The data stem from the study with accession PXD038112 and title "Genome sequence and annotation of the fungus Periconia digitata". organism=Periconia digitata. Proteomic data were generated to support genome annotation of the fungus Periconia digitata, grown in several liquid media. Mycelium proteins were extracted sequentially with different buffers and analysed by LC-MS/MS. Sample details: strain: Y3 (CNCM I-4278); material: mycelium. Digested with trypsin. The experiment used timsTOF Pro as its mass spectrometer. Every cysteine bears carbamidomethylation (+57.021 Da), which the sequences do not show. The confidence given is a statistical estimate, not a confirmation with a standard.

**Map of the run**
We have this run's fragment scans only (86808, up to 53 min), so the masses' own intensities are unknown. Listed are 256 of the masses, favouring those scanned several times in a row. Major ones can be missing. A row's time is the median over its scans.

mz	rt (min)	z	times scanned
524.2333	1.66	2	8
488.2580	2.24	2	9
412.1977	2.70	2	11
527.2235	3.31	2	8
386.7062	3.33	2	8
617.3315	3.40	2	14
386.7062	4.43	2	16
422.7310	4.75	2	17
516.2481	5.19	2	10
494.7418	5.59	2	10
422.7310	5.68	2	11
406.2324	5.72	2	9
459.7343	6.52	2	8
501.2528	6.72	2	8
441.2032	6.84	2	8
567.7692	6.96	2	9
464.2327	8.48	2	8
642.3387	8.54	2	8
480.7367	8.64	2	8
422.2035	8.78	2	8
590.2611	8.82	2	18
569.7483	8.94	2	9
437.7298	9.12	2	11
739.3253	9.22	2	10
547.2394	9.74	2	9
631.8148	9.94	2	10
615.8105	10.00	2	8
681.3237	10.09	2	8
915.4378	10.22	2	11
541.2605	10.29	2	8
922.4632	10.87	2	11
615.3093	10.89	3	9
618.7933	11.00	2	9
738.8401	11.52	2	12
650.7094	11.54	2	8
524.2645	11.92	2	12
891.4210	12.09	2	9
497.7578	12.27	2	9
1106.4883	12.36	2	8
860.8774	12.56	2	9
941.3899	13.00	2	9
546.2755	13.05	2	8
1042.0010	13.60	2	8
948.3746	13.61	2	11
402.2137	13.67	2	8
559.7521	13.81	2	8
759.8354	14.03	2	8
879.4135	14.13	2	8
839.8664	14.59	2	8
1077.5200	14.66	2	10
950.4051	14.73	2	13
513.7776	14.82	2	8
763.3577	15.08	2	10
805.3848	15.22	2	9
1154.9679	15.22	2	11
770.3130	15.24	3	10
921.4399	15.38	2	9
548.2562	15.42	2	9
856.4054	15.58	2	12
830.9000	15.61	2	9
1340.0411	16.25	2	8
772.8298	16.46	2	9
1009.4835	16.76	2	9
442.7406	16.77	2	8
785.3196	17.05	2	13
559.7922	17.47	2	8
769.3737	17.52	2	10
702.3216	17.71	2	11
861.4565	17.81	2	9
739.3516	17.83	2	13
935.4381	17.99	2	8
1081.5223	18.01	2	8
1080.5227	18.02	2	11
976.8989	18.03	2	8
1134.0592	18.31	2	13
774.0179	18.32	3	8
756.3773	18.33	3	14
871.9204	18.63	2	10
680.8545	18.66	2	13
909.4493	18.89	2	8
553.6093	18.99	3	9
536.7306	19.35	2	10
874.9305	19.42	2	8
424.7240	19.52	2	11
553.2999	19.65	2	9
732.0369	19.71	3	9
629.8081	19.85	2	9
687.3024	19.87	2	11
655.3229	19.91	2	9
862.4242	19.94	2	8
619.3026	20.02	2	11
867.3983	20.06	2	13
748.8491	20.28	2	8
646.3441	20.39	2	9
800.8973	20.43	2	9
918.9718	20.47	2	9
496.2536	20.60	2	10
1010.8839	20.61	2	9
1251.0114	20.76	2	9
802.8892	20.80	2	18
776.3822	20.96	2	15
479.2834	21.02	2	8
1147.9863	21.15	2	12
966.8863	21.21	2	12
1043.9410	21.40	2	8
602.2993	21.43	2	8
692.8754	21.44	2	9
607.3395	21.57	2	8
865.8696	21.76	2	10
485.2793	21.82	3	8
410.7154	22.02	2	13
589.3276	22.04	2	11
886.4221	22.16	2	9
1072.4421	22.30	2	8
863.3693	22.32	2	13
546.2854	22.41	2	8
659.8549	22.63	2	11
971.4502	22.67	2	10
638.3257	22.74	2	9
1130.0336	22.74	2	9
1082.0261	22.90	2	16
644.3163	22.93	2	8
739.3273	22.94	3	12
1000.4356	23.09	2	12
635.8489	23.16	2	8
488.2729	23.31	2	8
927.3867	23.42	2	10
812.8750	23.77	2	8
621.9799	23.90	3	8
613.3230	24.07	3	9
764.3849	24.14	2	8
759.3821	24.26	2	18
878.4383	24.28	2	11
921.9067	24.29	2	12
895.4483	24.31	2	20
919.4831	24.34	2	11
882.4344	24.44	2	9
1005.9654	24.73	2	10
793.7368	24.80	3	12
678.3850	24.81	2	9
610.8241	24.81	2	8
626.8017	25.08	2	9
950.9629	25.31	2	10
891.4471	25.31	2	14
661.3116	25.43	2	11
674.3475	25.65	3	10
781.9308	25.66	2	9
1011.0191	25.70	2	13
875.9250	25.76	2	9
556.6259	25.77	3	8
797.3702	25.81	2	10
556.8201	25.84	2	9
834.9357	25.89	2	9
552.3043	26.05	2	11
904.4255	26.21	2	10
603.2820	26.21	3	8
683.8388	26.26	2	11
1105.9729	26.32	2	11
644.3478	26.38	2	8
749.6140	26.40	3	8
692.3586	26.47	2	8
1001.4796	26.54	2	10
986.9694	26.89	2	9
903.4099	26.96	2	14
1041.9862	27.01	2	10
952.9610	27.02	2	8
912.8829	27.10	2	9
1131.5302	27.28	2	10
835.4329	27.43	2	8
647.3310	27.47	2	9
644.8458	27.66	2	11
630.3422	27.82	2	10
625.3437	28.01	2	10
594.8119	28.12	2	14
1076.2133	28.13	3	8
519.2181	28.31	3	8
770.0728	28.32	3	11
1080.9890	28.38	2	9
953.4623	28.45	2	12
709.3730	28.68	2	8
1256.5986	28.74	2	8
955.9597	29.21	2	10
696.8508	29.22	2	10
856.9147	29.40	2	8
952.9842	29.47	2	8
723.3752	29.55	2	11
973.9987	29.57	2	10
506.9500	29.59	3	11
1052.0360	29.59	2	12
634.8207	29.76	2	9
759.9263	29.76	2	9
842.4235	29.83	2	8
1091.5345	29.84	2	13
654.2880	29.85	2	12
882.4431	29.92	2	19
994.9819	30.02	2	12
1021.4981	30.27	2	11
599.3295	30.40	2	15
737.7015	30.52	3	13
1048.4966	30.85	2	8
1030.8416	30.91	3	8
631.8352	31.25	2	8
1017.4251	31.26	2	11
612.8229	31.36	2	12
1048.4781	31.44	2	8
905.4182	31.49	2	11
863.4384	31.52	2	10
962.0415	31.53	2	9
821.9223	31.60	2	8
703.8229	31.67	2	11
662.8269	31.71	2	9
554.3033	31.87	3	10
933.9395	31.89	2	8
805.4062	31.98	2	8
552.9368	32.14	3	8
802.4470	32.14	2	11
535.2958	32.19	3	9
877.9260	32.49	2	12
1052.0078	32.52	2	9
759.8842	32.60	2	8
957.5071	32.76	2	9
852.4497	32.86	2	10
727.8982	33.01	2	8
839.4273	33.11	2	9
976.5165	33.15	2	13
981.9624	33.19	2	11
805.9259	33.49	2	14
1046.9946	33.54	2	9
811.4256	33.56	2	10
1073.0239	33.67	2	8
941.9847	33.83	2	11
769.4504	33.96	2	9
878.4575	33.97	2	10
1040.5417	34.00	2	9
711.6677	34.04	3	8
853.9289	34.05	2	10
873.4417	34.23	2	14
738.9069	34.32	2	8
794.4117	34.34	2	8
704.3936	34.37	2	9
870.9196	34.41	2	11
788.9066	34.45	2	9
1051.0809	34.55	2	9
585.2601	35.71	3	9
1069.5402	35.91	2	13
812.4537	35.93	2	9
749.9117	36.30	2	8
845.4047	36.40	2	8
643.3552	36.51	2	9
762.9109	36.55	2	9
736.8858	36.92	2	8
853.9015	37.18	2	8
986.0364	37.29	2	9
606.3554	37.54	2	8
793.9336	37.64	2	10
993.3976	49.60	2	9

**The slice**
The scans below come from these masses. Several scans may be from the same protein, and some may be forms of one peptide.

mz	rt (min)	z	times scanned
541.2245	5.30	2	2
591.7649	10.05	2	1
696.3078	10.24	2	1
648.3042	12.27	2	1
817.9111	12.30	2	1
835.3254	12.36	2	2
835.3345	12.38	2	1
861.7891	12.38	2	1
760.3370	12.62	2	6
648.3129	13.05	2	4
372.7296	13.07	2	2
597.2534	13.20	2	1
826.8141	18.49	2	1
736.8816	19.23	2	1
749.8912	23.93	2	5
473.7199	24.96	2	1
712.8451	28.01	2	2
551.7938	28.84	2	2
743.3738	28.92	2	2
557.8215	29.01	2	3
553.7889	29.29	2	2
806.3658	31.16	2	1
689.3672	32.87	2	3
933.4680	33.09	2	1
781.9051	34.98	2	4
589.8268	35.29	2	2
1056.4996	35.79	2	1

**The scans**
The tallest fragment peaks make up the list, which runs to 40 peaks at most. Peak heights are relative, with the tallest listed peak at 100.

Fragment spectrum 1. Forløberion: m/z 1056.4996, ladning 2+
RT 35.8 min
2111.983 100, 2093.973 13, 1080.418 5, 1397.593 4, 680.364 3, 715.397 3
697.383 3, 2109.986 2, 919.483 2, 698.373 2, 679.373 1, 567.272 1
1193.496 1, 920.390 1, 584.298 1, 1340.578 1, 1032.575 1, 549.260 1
Assigned peaks:
- y8, 920.390
- y9, 1080.418
- y10, 1193.496
- y11, 1340.578
- y12, 1397.593
- b7, 715.397
- b9, 919.483
- b10, 1032.575
- b6-H2O, 584.298
- b7-H2O, 697.383
- b7-NH3, 698.373
- parent, 2111.983
Rank 1: QASLTTIGFICDTDDADLR
Conf.: 90%

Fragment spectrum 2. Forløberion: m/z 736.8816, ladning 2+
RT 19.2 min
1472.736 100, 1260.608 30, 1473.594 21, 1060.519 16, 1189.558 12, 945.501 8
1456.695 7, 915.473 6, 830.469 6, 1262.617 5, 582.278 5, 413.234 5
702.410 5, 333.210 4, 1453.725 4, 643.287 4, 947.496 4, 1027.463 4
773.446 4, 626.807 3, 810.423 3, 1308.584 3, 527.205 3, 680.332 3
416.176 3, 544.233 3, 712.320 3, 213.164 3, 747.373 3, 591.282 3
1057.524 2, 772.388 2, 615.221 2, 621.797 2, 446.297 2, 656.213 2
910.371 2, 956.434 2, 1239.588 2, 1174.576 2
Assigned peaks:
- y3, 333.210
- y4, 446.297
- y7, 702.410
- y8, 773.446
- y9, 830.469
- y10, 945.501
- y11, 1060.519
- y12, 1189.558
- y13, 1260.608
- y14²⁺, 680.332
- b2, 213.164
- b4, 413.234
- b6, 643.287
- b10, 956.434
- b11, 1027.463
- y13-H2O²⁺, 621.797
Rank 1: LVAEDDGANAAIVSK
Conf.: 99%

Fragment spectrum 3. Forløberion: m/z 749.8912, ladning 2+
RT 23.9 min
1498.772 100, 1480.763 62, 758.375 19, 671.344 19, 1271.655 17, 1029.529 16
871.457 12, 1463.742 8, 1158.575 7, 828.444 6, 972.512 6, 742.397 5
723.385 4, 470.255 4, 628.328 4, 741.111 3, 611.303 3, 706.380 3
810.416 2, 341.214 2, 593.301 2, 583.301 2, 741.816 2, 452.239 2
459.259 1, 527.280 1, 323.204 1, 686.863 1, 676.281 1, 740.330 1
Assigned peaks:
- y4, 459.259
- y6, 671.344
- y7, 758.375
- y8, 871.457
- y9, 972.512
- y10, 1029.529
- y11, 1158.575
- y12, 1271.655
- b3, 341.214
- b4, 470.255
- b5, 527.280
- b6, 628.328
- b8, 828.444
- b3-H2O, 323.204
- b6-NH3, 611.303
- parent, 1498.772
Rank 1: QVLEGTLSPDANVR
Conf.: 99%

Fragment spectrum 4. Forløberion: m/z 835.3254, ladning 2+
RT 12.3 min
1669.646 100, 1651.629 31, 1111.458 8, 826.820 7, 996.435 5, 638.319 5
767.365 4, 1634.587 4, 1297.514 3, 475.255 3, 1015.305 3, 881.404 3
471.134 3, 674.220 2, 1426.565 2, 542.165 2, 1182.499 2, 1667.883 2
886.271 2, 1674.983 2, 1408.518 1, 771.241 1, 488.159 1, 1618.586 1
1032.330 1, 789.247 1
Assigned peaks:
- y4, 475.255
- y5, 638.319
- y6, 767.365
- y7, 881.404
- y8, 996.435
- y9, 1111.458
- y10, 1182.499
- y11, 1297.514
- y12, 1426.565
- b4, 488.159
- b6, 674.220
- b7, 789.247
- b9, 1032.330
- b12, 1408.518
- b4-NH3, 471.134
- b5-NH3, 542.165
- b7-H2O, 771.241
- b8-NH3, 886.271
- b9-NH3, 1015.305
- parent-NH3²⁺, 826.820
- parent, 1669.646
Rank 1: QDEDADDNEYNVSR
Conf.: 99%

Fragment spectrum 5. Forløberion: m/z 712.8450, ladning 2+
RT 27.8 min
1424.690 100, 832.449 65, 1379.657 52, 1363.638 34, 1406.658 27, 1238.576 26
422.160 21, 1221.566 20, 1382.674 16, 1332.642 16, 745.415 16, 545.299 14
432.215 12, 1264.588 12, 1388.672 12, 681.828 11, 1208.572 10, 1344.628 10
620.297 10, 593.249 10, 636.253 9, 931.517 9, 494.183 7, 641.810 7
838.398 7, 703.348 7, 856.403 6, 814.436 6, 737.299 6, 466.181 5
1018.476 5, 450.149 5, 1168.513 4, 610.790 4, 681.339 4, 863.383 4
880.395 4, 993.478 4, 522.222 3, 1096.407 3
Assigned peaks: none
Rank 1: none found

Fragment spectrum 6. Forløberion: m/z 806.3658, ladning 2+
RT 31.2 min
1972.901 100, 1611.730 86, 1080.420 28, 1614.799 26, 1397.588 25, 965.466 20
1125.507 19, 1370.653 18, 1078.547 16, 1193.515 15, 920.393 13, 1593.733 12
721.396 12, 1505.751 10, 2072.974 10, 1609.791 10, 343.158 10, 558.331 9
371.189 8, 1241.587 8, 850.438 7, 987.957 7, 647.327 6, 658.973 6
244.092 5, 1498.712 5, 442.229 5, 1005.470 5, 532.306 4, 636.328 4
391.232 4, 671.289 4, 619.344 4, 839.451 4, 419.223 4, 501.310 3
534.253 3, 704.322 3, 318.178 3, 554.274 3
Against scan 1, this peptide measures about 500.27 Da lighter. Shared peaks include scan 1's y8, y9, y10 and y12. Moved by the same mass: scan 1's b9 to 419.223 (b4 here), b10 to 532.306 (b5 here).
Assigned peaks:
- y6, 704.322
- y8, 920.393
- y9, 1080.420
- y10, 1193.515
- y12, 1397.588
- b4, 419.223
- b5, 532.306
- a4, 391.232
- parent, 1611.730
Rank 1: TIGFICDTDDADLR
Conf.: 90%

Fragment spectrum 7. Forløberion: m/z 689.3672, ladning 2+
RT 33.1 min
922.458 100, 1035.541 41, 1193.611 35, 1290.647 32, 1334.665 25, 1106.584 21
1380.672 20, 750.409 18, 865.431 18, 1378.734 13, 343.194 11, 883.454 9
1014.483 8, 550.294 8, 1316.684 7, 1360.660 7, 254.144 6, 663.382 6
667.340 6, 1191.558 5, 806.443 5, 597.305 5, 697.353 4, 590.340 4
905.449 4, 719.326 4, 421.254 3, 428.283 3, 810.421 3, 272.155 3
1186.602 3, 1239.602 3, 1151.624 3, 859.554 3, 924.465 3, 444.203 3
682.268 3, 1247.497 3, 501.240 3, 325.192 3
Assigned peaks:
- y3, 421.254
- y4, 550.294
- y5, 663.382
- y6, 750.409
- y7, 865.431
- y8, 922.458
- y9, 1035.541
- y10, 1106.584
- y11, 1193.611
- y11²⁺, 597.305
- b3, 272.155
- b4, 343.194
- b3-H2O, 254.144
- b8-H2O, 697.353
- b9-H2O, 810.421
Rank 1: AISALGDSIEFVR
Conf.: 99%

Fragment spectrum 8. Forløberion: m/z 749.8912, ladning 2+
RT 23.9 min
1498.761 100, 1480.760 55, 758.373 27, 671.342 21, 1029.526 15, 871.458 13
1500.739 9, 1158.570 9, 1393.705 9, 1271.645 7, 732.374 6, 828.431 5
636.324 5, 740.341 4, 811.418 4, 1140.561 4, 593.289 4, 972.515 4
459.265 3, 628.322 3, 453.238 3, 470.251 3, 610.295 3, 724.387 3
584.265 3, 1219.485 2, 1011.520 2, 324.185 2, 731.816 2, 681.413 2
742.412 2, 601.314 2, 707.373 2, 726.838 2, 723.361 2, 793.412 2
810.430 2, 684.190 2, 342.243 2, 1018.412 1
Same precursor as scan 3 and at about the same time. The peaks in common include scan 3's y4, y6, y7, y8, y9, y10, y11 and y12.
Assigned peaks:
- y4, 459.265
- y6, 671.342
- y7, 758.373
- y8, 871.458
- y9, 972.515
- y10, 1029.526
- y11, 1158.570
- y12, 1271.645
- y12²⁺, 636.324
- b4, 470.251
- b6, 628.322
- b8, 828.431
- y10-H2O, 1011.520
- y11-H2O, 1140.561
- b3-NH3, 324.185
- b4-NH3, 453.238
- b7-NH3, 724.387
- b8-H2O, 810.430
- b8-NH3, 811.418
Rank 1: QVLEGTLSPDANVR
Conf.: 99%

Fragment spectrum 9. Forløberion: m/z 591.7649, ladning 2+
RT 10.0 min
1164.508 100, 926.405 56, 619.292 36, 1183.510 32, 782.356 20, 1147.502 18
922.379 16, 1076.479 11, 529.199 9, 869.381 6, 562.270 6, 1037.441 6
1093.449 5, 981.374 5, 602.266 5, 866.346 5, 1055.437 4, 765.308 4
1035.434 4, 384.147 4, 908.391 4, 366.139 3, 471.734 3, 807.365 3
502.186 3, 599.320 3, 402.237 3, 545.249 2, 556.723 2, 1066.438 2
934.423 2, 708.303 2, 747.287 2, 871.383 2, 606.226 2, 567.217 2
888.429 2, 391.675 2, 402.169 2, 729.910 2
Assigned peaks:
- y3, 402.237
- y4, 562.270
- y5, 619.292
- y6, 782.356
- y7, 869.381
- y8, 926.405
- y4-NH3, 545.249
- y5-NH3, 602.266
- y8-H2O, 908.391
- y9-NH3, 1037.441
- b4-NH3, 384.147
Rank 1: QQGSYGCLNR
Conf.: 99%

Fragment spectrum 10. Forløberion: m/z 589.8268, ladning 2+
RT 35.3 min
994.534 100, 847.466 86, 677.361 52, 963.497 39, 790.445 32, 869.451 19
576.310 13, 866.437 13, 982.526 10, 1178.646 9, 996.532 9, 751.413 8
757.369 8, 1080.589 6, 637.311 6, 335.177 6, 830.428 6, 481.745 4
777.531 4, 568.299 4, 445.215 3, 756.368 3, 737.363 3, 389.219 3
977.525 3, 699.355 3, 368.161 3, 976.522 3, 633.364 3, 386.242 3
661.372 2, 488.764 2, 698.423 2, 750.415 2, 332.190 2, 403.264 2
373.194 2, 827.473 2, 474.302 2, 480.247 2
Assigned peaks:
- y3, 335.177
- y5, 576.310
- y6, 677.361
- y7, 790.445
- y8, 847.466
- y9, 994.534
- b4, 389.219
- y9-H2O, 976.522
- y9-H2O²⁺, 488.764
- b7-H2O, 698.423
- parent, 1178.646
- y9-H2O iso1, 977.525
Rank 1: ALFGLTIQGMK
Conf.: 99%

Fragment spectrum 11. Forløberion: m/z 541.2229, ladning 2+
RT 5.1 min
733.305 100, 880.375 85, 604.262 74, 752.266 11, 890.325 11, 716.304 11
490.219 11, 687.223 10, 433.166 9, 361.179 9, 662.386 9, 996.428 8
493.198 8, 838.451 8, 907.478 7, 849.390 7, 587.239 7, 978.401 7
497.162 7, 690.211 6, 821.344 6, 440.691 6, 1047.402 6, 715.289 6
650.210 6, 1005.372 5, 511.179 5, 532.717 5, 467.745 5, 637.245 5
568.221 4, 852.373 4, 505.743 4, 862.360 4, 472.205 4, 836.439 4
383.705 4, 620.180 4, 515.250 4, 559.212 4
Assigned peaks:
- y3, 361.179
- y4, 490.219
- y5, 604.262
- y6, 733.305
- y7, 880.375
- y7²⁺, 440.691
- y4-H2O, 472.205
- y5-NH3, 587.239
- y6-H2O, 715.289
- y7-H2O, 862.360
- parent-NH3²⁺, 532.717
Rank 1: SNFENEGER
Conf.: 99%

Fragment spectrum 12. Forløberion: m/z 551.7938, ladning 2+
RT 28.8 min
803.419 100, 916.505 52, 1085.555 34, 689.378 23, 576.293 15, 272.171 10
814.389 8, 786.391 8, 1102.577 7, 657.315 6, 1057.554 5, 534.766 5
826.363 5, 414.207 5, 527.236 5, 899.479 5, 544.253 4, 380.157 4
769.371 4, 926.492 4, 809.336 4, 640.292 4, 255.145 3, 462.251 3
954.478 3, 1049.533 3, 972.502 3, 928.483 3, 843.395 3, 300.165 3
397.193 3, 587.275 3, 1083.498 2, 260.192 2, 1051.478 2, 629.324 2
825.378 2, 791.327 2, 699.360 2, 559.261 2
Assigned peaks:
- y2, 260.192
- y4, 462.251
- y5, 576.293
- y6, 689.378
- y7, 803.419
- y8, 916.505
- b2, 300.165
- b3, 414.207
- b7, 843.395
- y5-NH3, 559.261
- y7-NH3, 786.391
- y8-NH3, 899.479
- b3-NH3, 397.193
- b7-H2O, 825.378
- b7-NH3, 826.363
- a2, 272.171
- parent, 1102.577
Rank 1: WLNLNSDIK
Conf.: 99%

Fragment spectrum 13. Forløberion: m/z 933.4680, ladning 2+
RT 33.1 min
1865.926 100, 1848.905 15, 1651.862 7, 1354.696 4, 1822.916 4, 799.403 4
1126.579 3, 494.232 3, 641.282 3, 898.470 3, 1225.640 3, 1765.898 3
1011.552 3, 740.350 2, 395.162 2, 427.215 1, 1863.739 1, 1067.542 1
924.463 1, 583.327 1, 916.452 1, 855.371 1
Assigned peaks: none
Rank 1: no reliable match

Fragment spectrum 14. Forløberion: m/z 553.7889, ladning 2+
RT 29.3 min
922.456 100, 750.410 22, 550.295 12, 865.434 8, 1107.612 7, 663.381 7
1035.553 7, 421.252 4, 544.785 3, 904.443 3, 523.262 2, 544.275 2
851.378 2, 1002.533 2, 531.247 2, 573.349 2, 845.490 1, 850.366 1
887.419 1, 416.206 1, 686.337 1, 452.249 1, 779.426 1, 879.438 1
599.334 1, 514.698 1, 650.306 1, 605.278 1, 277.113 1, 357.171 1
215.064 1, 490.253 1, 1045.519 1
Against scan 7, the neutral mass is about 271.16 Da lighter. The peaks in common include scan 7's y3, y4, y5, y6, y7, y8 and y9.
Assigned peaks:
- y3, 421.252
- y4, 550.295
- y5, 663.381
- y6, 750.410
- y7, 865.434
- y8, 922.456
- y9, 1035.553
- b4, 357.171
- b7, 686.337
- y8-H2O, 904.443
- parent-H2O²⁺, 544.785
Rank 1: ALGDSIEFVR
Conf.: 99%

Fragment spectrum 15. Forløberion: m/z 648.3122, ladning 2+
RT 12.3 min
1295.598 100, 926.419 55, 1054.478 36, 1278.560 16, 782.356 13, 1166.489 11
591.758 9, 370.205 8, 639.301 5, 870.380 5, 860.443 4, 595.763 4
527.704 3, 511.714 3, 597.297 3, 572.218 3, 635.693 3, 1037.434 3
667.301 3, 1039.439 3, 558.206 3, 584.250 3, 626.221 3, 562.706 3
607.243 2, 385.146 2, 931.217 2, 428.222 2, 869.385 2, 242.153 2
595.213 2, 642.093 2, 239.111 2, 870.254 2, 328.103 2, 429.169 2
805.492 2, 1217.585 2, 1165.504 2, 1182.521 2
Compared with scan 9, the neutral mass is about 113.09 Da heavier. Shared peaks include scan 9's y6, y7 and y8.
Assigned peaks:
- y6, 782.356
- y7, 869.385
- y8, 926.419
- y9, 1054.478
- y10, 1182.521
- y10²⁺, 591.758
- b2, 242.153
- b3, 370.205
- y9-NH3, 1037.434
- y10-NH3, 1165.504
- parent-H2O²⁺, 639.301
- parent, 1295.598
Rank 1: IQQGSYGCLNR
Conf.: 99%

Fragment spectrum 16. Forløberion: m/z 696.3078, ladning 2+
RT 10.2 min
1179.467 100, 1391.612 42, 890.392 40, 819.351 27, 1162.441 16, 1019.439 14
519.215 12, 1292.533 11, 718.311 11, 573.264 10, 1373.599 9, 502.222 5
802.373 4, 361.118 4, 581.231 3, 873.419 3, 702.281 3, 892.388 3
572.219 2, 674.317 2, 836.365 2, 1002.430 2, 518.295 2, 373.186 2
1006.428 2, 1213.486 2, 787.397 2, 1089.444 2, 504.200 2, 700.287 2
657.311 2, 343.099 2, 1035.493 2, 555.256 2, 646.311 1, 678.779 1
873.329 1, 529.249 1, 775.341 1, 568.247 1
Assigned peaks:
- y4, 519.215
- y6, 718.311
- y7, 819.351
- y8, 890.392
- y9, 1019.439
- y10, 1179.467
- y11, 1292.533
- b3, 373.186
- b5, 573.264
- b6, 674.317
- b7, 802.373
- b8, 873.419
- y6-H2O, 700.287
- y10-NH3, 1162.441
- y10-H2O²⁺, 581.231
- b5-H2O, 555.256
- parent, 1391.612
- internal-CEA, 361.118
Rank 1: VICEATQADDNR
Conf.: 99%

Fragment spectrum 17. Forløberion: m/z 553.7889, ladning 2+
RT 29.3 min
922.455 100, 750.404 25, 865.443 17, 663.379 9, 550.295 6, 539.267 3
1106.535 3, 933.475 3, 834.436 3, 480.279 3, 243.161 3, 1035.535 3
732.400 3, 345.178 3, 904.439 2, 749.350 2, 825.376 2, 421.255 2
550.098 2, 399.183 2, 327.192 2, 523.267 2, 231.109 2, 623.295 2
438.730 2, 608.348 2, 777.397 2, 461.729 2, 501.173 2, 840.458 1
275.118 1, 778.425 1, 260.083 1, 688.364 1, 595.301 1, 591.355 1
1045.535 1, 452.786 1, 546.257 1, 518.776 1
Same precursor as scan 14 and at about the same time. The peaks in common include scan 14's y3, y4, y5, y6, y7, y8 and y9.
Assigned peaks:
- y3, 421.255
- y4, 550.295
- y5, 663.379
- y6, 750.404
- y7, 865.443
- y8, 922.455
- y8²⁺, 461.729
- y9, 1035.535
- y6-H2O, 732.400
- y8-H2O, 904.439
Rank 1: ALGDSIEFVR
Conf.: 99%

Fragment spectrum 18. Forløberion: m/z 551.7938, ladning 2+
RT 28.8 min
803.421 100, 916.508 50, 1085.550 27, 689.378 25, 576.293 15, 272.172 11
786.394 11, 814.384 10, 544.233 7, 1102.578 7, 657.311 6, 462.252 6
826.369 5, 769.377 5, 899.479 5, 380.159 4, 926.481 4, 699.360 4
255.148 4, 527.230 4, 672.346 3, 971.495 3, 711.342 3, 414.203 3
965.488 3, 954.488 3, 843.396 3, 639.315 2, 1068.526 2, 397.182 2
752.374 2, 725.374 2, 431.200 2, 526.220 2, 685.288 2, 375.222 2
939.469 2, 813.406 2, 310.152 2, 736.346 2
Same precursor as scan 12 and at about the same time. Shared peaks include that scan's b7, y4, y5, y6, y7 and y8.
Assigned peaks:
- y3, 375.222
- y4, 462.252
- y5, 576.293
- y6, 689.378
- y7, 803.421
- y8, 916.508
- b7, 843.396
- y6-NH3, 672.346
- y7-NH3, 786.394
- y8-NH3, 899.479
- b3-NH3, 397.182
- b6-NH3, 711.342
- b7-NH3, 826.369
- a2, 272.172
- parent, 1102.578
Rank 1: WLNLNSDIK
Conf.: 99%

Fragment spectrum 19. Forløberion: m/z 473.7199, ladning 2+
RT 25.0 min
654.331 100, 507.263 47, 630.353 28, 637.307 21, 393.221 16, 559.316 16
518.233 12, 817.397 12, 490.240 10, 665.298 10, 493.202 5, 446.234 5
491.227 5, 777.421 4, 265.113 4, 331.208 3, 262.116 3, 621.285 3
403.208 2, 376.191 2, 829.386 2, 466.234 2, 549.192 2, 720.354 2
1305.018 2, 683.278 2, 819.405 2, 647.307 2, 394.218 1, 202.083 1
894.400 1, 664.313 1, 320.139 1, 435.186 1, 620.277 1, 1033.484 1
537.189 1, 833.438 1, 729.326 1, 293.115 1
Assigned peaks:
- y3, 393.221
- y4, 507.263
- y5, 654.331
- y6, 817.397
- b2, 293.115
- y3-NH3, 376.191
- y4-NH3, 490.240
- y5-NH3, 637.307
- b4-NH3, 537.189
- b5-H2O, 683.278
- a2, 265.113
- internal-FN, 262.116
Rank 1: EYFNFAR
Conf.: 90%

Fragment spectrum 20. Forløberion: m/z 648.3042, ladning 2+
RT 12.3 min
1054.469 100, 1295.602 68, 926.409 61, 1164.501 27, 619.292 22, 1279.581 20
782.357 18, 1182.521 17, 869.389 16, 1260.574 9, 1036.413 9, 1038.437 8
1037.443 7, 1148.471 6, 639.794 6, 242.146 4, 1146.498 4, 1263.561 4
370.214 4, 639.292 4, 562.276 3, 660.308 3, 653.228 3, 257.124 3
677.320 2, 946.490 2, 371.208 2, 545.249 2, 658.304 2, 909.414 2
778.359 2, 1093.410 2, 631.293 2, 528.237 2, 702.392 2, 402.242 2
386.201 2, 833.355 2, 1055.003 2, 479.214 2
Same precursor as scan 15 and at about the same time. Recurring here: that scan's b2, b3, y6, y7, y8, y9 and y10.
Assigned peaks:
- y3, 402.242
- y4, 562.276
- y5, 619.292
- y6, 782.357
- y7, 869.389
- y8, 926.409
- y9, 1054.469
- y10, 1182.521
- b2, 242.146
- b3, 370.214
- b6, 677.320
- y4-NH3, 545.249
- y9-NH3, 1037.443
- y10-H2O, 1164.501
- parent-H2O²⁺, 639.292
- parent-NH3²⁺, 639.794
- parent, 1295.602
- internal-QQ, 257.124
Rank 1: IQQGSYGCLNR
Conf.: 99%

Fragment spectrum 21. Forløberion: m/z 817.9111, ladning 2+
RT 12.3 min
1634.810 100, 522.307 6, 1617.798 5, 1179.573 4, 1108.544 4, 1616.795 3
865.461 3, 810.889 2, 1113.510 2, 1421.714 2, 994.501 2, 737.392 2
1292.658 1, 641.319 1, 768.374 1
Assigned peaks:
- y4, 522.307
- y6, 737.392
- y7, 865.461
- y8, 994.501
- y9, 1108.544
- y10, 1179.573
- y11, 1292.658
- y12, 1421.714
- y13²⁺, 768.374
- b6, 641.319
- b10, 1113.510
- parent, 1634.810
Rank 1: VNELANEQSQPHIR
Conf.: 99%

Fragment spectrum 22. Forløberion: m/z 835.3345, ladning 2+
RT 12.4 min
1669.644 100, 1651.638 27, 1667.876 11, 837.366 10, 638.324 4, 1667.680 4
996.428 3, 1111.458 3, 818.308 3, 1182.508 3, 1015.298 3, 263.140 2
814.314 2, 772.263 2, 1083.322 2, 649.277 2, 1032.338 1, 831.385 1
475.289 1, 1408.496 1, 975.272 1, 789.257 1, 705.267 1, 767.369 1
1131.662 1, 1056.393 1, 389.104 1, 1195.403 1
Same precursor as scan 4 and at about the same time. The peaks in common include that scan's b7, b9, b12, y5, y6, y8, y9 and y10.
Assigned peaks:
- y5, 638.324
- y6, 767.369
- y8, 996.428
- y9, 1111.458
- y10, 1182.508
- y11²⁺, 649.277
- b7, 789.257
- b9, 1032.338
- b10, 1195.403
- b12, 1408.496
- y12-NH3²⁺, 705.267
- b9-NH3, 1015.298
Rank 1: QDEDADDNEYNVSR
Conf.: 90%

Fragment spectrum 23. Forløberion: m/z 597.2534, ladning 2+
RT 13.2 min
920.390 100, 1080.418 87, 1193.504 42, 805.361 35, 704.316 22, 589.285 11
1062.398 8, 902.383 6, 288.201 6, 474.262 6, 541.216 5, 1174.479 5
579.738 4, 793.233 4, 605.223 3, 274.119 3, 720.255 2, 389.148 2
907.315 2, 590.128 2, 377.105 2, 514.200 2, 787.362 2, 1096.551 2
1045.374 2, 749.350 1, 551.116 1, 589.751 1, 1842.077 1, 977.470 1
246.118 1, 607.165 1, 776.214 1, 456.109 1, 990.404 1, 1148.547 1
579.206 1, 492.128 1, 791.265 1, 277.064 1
Relative to scan 6, the neutral mass is about 418.22 Da lighter. Recurring here: that scan's y6, y8 and y9.
Assigned peaks:
- y2, 288.201
- y4, 474.262
- y5, 589.285
- y6, 704.316
- y7, 805.361
- y8, 920.390
- y9, 1080.418
- b2, 274.119
- b3, 389.148
- b5, 605.223
- b6, 720.255
- y7-H2O, 787.362
- y8-H2O, 902.383
- y9-H2O, 1062.398
- parent, 1193.504
Rank 1: ICDTDDADLR
Conf.: 99%

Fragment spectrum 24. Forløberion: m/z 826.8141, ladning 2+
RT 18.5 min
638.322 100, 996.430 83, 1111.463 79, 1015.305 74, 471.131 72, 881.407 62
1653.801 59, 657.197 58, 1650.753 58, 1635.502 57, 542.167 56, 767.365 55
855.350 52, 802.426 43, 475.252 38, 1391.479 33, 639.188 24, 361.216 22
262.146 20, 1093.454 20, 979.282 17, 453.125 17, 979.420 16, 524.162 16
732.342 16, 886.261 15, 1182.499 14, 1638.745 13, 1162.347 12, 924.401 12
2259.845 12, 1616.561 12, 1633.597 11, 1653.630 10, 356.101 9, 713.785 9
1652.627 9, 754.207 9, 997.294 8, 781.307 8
Against scan 4, this peptide measures about 17.02 Da lighter. The peaks in common include scan 4's y4, y5, y6, y7, y8, y9 and y10. Moved by the same mass: scan 4's b4 to 471.131, b6 to 657.197, b9 to 1015.305, b12 to 1391.479.
Assigned peaks:
- y2, 262.146
- y3, 361.216
- y4, 475.252
- y5, 638.322
- y6, 767.365
- y7, 881.407
- y8, 996.430
- y9, 1111.463
- y10, 1182.499
- y12²⁺, 713.785
- b3, 356.101
- b4, 471.131
- b5, 542.167
- b6, 657.197
- b8, 886.261
- b9, 1015.305
- b12, 1391.479
- y9-H2O, 1093.454
- b4-H2O, 453.125
- b5-H2O, 524.162
- b6-H2O, 639.188
- b7-H2O, 754.207
- b9-H2O, 997.294
- parent, 1652.627
- parent iso1, 1653.630
Rank 1: [Gln->pyro-Glu]-QDEDADDNEYNVSR
Conf.: 99%

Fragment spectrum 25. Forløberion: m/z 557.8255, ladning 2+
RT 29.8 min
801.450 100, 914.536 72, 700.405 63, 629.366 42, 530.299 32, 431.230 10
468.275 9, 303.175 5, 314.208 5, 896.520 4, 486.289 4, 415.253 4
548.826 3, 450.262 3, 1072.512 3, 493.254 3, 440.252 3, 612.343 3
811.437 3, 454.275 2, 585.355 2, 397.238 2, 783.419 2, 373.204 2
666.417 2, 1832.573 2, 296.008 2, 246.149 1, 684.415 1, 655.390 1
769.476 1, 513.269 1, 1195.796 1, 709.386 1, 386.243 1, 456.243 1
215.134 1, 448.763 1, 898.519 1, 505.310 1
Assigned peaks:
- y3, 303.175
- y4, 431.230
- y5, 530.299
- y6, 629.366
- y7, 700.405
- y8, 801.450
- y9, 914.536
- b3, 314.208
- b4, 415.253
- b5, 486.289
- b6, 585.355
- b7, 684.415
- y5-NH3, 513.269
- y6-NH3, 612.343
- y9-H2O, 896.520
- y9-H2O²⁺, 448.763
- y10-H2O²⁺, 505.310
- b4-H2O, 397.238
- b5-H2O, 468.275
- b7-H2O, 666.417
- parent-H2O²⁺, 548.826
Rank 1: SILTAVVQGAR
Conf.: 99%

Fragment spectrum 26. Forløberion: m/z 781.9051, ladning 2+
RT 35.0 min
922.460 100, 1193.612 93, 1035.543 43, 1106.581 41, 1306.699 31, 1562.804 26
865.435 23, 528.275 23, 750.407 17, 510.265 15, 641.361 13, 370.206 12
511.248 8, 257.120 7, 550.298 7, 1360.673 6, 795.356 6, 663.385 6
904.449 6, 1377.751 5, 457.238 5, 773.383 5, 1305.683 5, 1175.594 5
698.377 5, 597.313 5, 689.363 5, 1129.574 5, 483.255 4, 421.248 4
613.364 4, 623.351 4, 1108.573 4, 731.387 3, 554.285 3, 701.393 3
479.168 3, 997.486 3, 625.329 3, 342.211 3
Compared with scan 7, the neutral mass is about 185.08 Da heavier. Shared peaks include scan 7's y5, y6, y7, y8, y9, y10, y11 and y11²⁺. Moved by the same mass: that scan's b3 to 457.238 (b5 here), b4 to 528.275 (b6 here).
Assigned peaks:
- y3, 421.248
- y4, 550.298
- y5, 663.385
- y6, 750.407
- y7, 865.435
- y8, 922.460
- y9, 1035.543
- y10, 1106.581
- y11, 1193.612
- y11²⁺, 597.313
- y12, 1306.699
- y13, 1377.751
- y13²⁺, 689.363
- b3, 257.120
- b4, 370.206
- b5, 457.238
- b6, 528.275
- b7, 641.361
- b8, 698.377
- y8-H2O, 904.449
- y11-H2O, 1175.594
- b6-H2O, 510.265
- b6-NH3, 511.248
- b7-H2O, 623.351
- a4, 342.211
- a7, 613.364
- parent, 1562.804
Rank 1: NAAISALGDSIEFVR
Conf.: 99%

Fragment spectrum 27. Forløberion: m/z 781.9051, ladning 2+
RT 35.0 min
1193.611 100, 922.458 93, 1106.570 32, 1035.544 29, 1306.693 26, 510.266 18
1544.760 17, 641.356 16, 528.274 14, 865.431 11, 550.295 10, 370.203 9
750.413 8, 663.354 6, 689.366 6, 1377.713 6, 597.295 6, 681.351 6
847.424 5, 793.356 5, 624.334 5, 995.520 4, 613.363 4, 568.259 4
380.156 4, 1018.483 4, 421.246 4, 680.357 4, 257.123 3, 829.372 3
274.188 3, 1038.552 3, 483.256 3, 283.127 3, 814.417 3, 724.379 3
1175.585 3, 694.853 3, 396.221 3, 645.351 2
The same precursor as scan 26 and at about the same time. Shared peaks include scan 26's y6, y7, y8, y9, y10, y11, y12 and y13²⁺.
Assigned peaks:
- y2, 274.188
- y3, 421.246
- y4, 550.295
- y6, 750.413
- y7, 865.431
- y8, 922.458
- y9, 1035.544
- y10, 1106.570
- y11, 1193.611
- y12, 1306.693
- y13, 1377.713
- y13²⁺, 689.366
- b3, 257.123
- b4, 370.203
- b6, 528.274
- b7, 641.356
- y7-H2O, 847.424
- y11-H2O, 1175.585
- y13-H2O²⁺, 680.357
- b6-H2O, 510.266
- b7-NH3, 624.334
- b8-NH3, 681.351
- b11-H2O, 995.520
- a7, 613.363
Rank 1: NAAISALGDSIEFVR
Conf.: 99%

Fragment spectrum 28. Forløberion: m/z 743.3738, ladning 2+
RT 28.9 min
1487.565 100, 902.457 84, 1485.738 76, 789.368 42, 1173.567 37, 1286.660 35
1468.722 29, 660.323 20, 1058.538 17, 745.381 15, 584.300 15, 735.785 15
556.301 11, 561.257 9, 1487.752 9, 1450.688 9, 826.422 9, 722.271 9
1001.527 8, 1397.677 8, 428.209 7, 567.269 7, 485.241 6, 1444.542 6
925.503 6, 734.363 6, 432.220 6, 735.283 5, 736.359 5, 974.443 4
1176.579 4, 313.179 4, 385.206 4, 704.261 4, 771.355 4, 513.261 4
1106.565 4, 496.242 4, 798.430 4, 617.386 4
Assigned peaks:
- y4, 432.220
- y5, 561.257
- y6, 660.323
- y7, 789.368
- y8, 902.457
- y9, 1001.527
- y10, 1058.538
- y11, 1173.567
- y12, 1286.660
- b3, 313.179
- b4, 428.209
- b5, 485.241
- b6, 584.300
- b8, 826.422
- b9, 925.503
- y7-H2O, 771.355
- y13-NH3, 1397.677
- b6-NH3, 567.269
- a6, 556.301
- a8, 798.430
- parent-H2O²⁺, 734.363
- parent, 1485.738
- internal-LDGV, 385.206
Rank 1: AQLDGVLEVEGAER
Conf.: 99%

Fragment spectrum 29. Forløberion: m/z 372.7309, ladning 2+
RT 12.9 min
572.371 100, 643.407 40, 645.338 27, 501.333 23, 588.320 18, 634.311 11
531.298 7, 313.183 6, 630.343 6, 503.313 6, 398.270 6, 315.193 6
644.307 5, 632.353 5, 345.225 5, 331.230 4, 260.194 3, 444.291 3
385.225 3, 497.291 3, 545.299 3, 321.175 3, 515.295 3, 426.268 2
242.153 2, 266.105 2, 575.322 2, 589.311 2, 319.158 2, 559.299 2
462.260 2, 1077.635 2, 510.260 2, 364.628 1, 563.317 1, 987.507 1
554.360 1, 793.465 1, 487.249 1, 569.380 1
Assigned peaks:
- y2, 260.194
- y3, 331.230
- y5, 501.333
- y6, 572.371
- y7, 643.407
- internal-AAGL, 313.183
Rank 1: TAAGLALK
Conf.: 99%

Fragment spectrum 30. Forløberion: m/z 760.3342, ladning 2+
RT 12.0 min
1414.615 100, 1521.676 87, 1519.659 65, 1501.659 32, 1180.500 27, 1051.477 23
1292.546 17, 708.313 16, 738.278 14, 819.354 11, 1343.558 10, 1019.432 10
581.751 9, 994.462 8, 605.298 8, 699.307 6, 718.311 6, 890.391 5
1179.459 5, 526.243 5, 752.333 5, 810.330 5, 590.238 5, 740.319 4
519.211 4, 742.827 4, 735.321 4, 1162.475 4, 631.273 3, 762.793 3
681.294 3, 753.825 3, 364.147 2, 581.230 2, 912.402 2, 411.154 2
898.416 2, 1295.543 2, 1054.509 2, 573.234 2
Against scan 16, the neutral mass is about 128.05 Da heavier. The peaks in common include that scan's y4, y6, y7, y8, y9, y10 and y11.
Assigned peaks:
- y4, 519.211
- y6, 718.311
- y7, 819.354
- y8, 890.391
- y9, 1019.432
- y10, 1179.459
- y10²⁺, 590.238
- y11, 1292.546
- y10-H2O²⁺, 581.230
Rank 1: QVICEATQADDNR
Conf.: 90%

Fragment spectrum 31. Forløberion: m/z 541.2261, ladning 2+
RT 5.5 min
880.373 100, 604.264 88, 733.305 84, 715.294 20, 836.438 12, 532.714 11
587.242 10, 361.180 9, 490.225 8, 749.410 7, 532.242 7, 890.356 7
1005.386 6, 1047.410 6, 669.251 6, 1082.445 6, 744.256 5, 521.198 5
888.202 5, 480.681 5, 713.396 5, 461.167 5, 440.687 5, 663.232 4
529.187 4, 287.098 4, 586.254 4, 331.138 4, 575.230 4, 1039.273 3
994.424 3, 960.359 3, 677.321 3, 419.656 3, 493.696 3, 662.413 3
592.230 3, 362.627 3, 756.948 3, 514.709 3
Same precursor as scan 11 and at about the same time. Recurring here: that scan's y3, y4, y5, y6, y7 and y7²⁺.
Assigned peaks:
- y3, 361.180
- y4, 490.225
- y5, 604.264
- y6, 733.305
- y7, 880.373
- y7²⁺, 440.687
- y8, 994.424
- b5, 592.230
- y5-H2O, 586.254
- y5-NH3, 587.242
- y6-H2O, 715.294
- b3-H2O, 331.138
- b4-NH3, 461.167
- parent-NH3²⁺, 532.714
Rank 1: SNFENEGER
Conf.: 99%

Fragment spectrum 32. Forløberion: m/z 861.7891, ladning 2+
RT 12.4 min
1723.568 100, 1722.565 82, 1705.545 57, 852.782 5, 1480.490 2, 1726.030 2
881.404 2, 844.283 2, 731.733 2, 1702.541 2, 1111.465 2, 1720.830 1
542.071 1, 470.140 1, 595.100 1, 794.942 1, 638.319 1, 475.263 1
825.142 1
Assigned peaks:
- y4, 475.263
- y5, 638.319
- y7, 881.404
- y12-NH3²⁺, 731.733
- b7-NH3, 825.142
- parent-H2O²⁺, 852.782
- parent, 1722.565
- parent iso1, 1723.568
Rank 1: QDEDADDNEYNVSR plus an iron(III) ion in place of three protons (+52.911 Da), site not determined
Conf.: 40%

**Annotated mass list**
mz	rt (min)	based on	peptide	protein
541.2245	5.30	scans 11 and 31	SNFENEGER	Importin-95 (A0A9W4UHX7)
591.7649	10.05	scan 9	QQGSYGCLNR	Importin-95 (A0A9W4UHX7)
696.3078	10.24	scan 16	VICEATQADDNR	Importin-95 (A0A9W4UHX7)
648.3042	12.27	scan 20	IQQGSYGCLNR	Importin-95 (A0A9W4UHX7)
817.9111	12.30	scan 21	VNELANEQSQPHIR	Importin-95 (A0A9W4UHX7)
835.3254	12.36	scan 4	QDEDADDNEYNVSR	Importin-95 (A0A9W4UHX7)
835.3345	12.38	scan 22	QDEDADDNEYNVSR	Importin-95 (A0A9W4UHX7)
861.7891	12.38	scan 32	QDEDADDNEYNVSR with an iron(III) ion in place of three protons (+52.911 Da); the site is not settled (only a guess)	Importin-95 (A0A9W4UHX7), if the peptide is right
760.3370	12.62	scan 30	QVICEATQADDNR	Importin-95 (A0A9W4UHX7)
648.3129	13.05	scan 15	IQQGSYGCLNR	Importin-95 (A0A9W4UHX7)
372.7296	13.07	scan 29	TAAGLALK	Importin-95 (A0A9W4UHX7)
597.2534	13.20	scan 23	ICDTDDADLR	Importin-95 (A0A9W4UHX7)
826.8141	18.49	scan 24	[Gln->pyro-Glu]-QDEDADDNEYNVSR	Importin-95 (A0A9W4UHX7)
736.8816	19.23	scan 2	LVAEDDGANAAIVSK	Beta-catenin-like protein 1 N-terminal domain-containing protein (A0A9W4XPN2)
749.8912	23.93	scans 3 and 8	QVLEGTLSPDANVR	Importin-95 (A0A9W4UHX7)
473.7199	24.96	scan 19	EYFNFAR	Importin-95 (A0A9W4UHX7)
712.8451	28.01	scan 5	unknown	-
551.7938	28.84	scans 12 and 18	WLNLNSDIK	Importin-95 (A0A9W4UHX7)
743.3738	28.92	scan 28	AQLDGVLEVEGAER	Beta-catenin-like protein 1 N-terminal domain-containing protein (A0A9W4XPN2)
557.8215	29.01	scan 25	SILTAVVQGAR	Importin-95 (A0A9W4UHX7)
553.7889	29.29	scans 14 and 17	ALGDSIEFVR	Importin-95 (A0A9W4UHX7)
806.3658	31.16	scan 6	TIGFICDTDDADLR	Importin-95 (A0A9W4UHX7)
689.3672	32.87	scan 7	AISALGDSIEFVR	Importin-95 (A0A9W4UHX7)
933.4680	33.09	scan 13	unknown	-
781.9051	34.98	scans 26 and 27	NAAISALGDSIEFVR	Importin-95 (A0A9W4UHX7)
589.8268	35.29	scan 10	ALFGLTIQGMK	Importin-95 (A0A9W4UHX7)
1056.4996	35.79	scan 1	QASLTTIGFICDTDDADLR	Importin-95 (A0A9W4UHX7)

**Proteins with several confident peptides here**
- Scans 1, 3, 4, 6, 7, 8, 9, 10, 11, 12, 14, 15, 16, 17, 18, 19, 20, 21, 22, 23, 24, 25, 26, 27, 29, 30 and 31: 19 peptides of Importin-95 (PDIGIT_LOCUS9614, A0A9W4UHX7). These scans cover residues 5-18, 41-62, 80-88, 147-165, 174-184, 194-217, 222-245, 261-271, 312-318 and 335-348 of its 866 residues. Scan 32 may belong here too.
- Scans 2 and 28: 2 peptides of Beta-catenin-like protein 1 N-terminal domain-containing protein (PDIGIT_LOCUS12857, A0A9W4XPN2). These scans cover residues 614-628 and 645-658 of its 669 residues.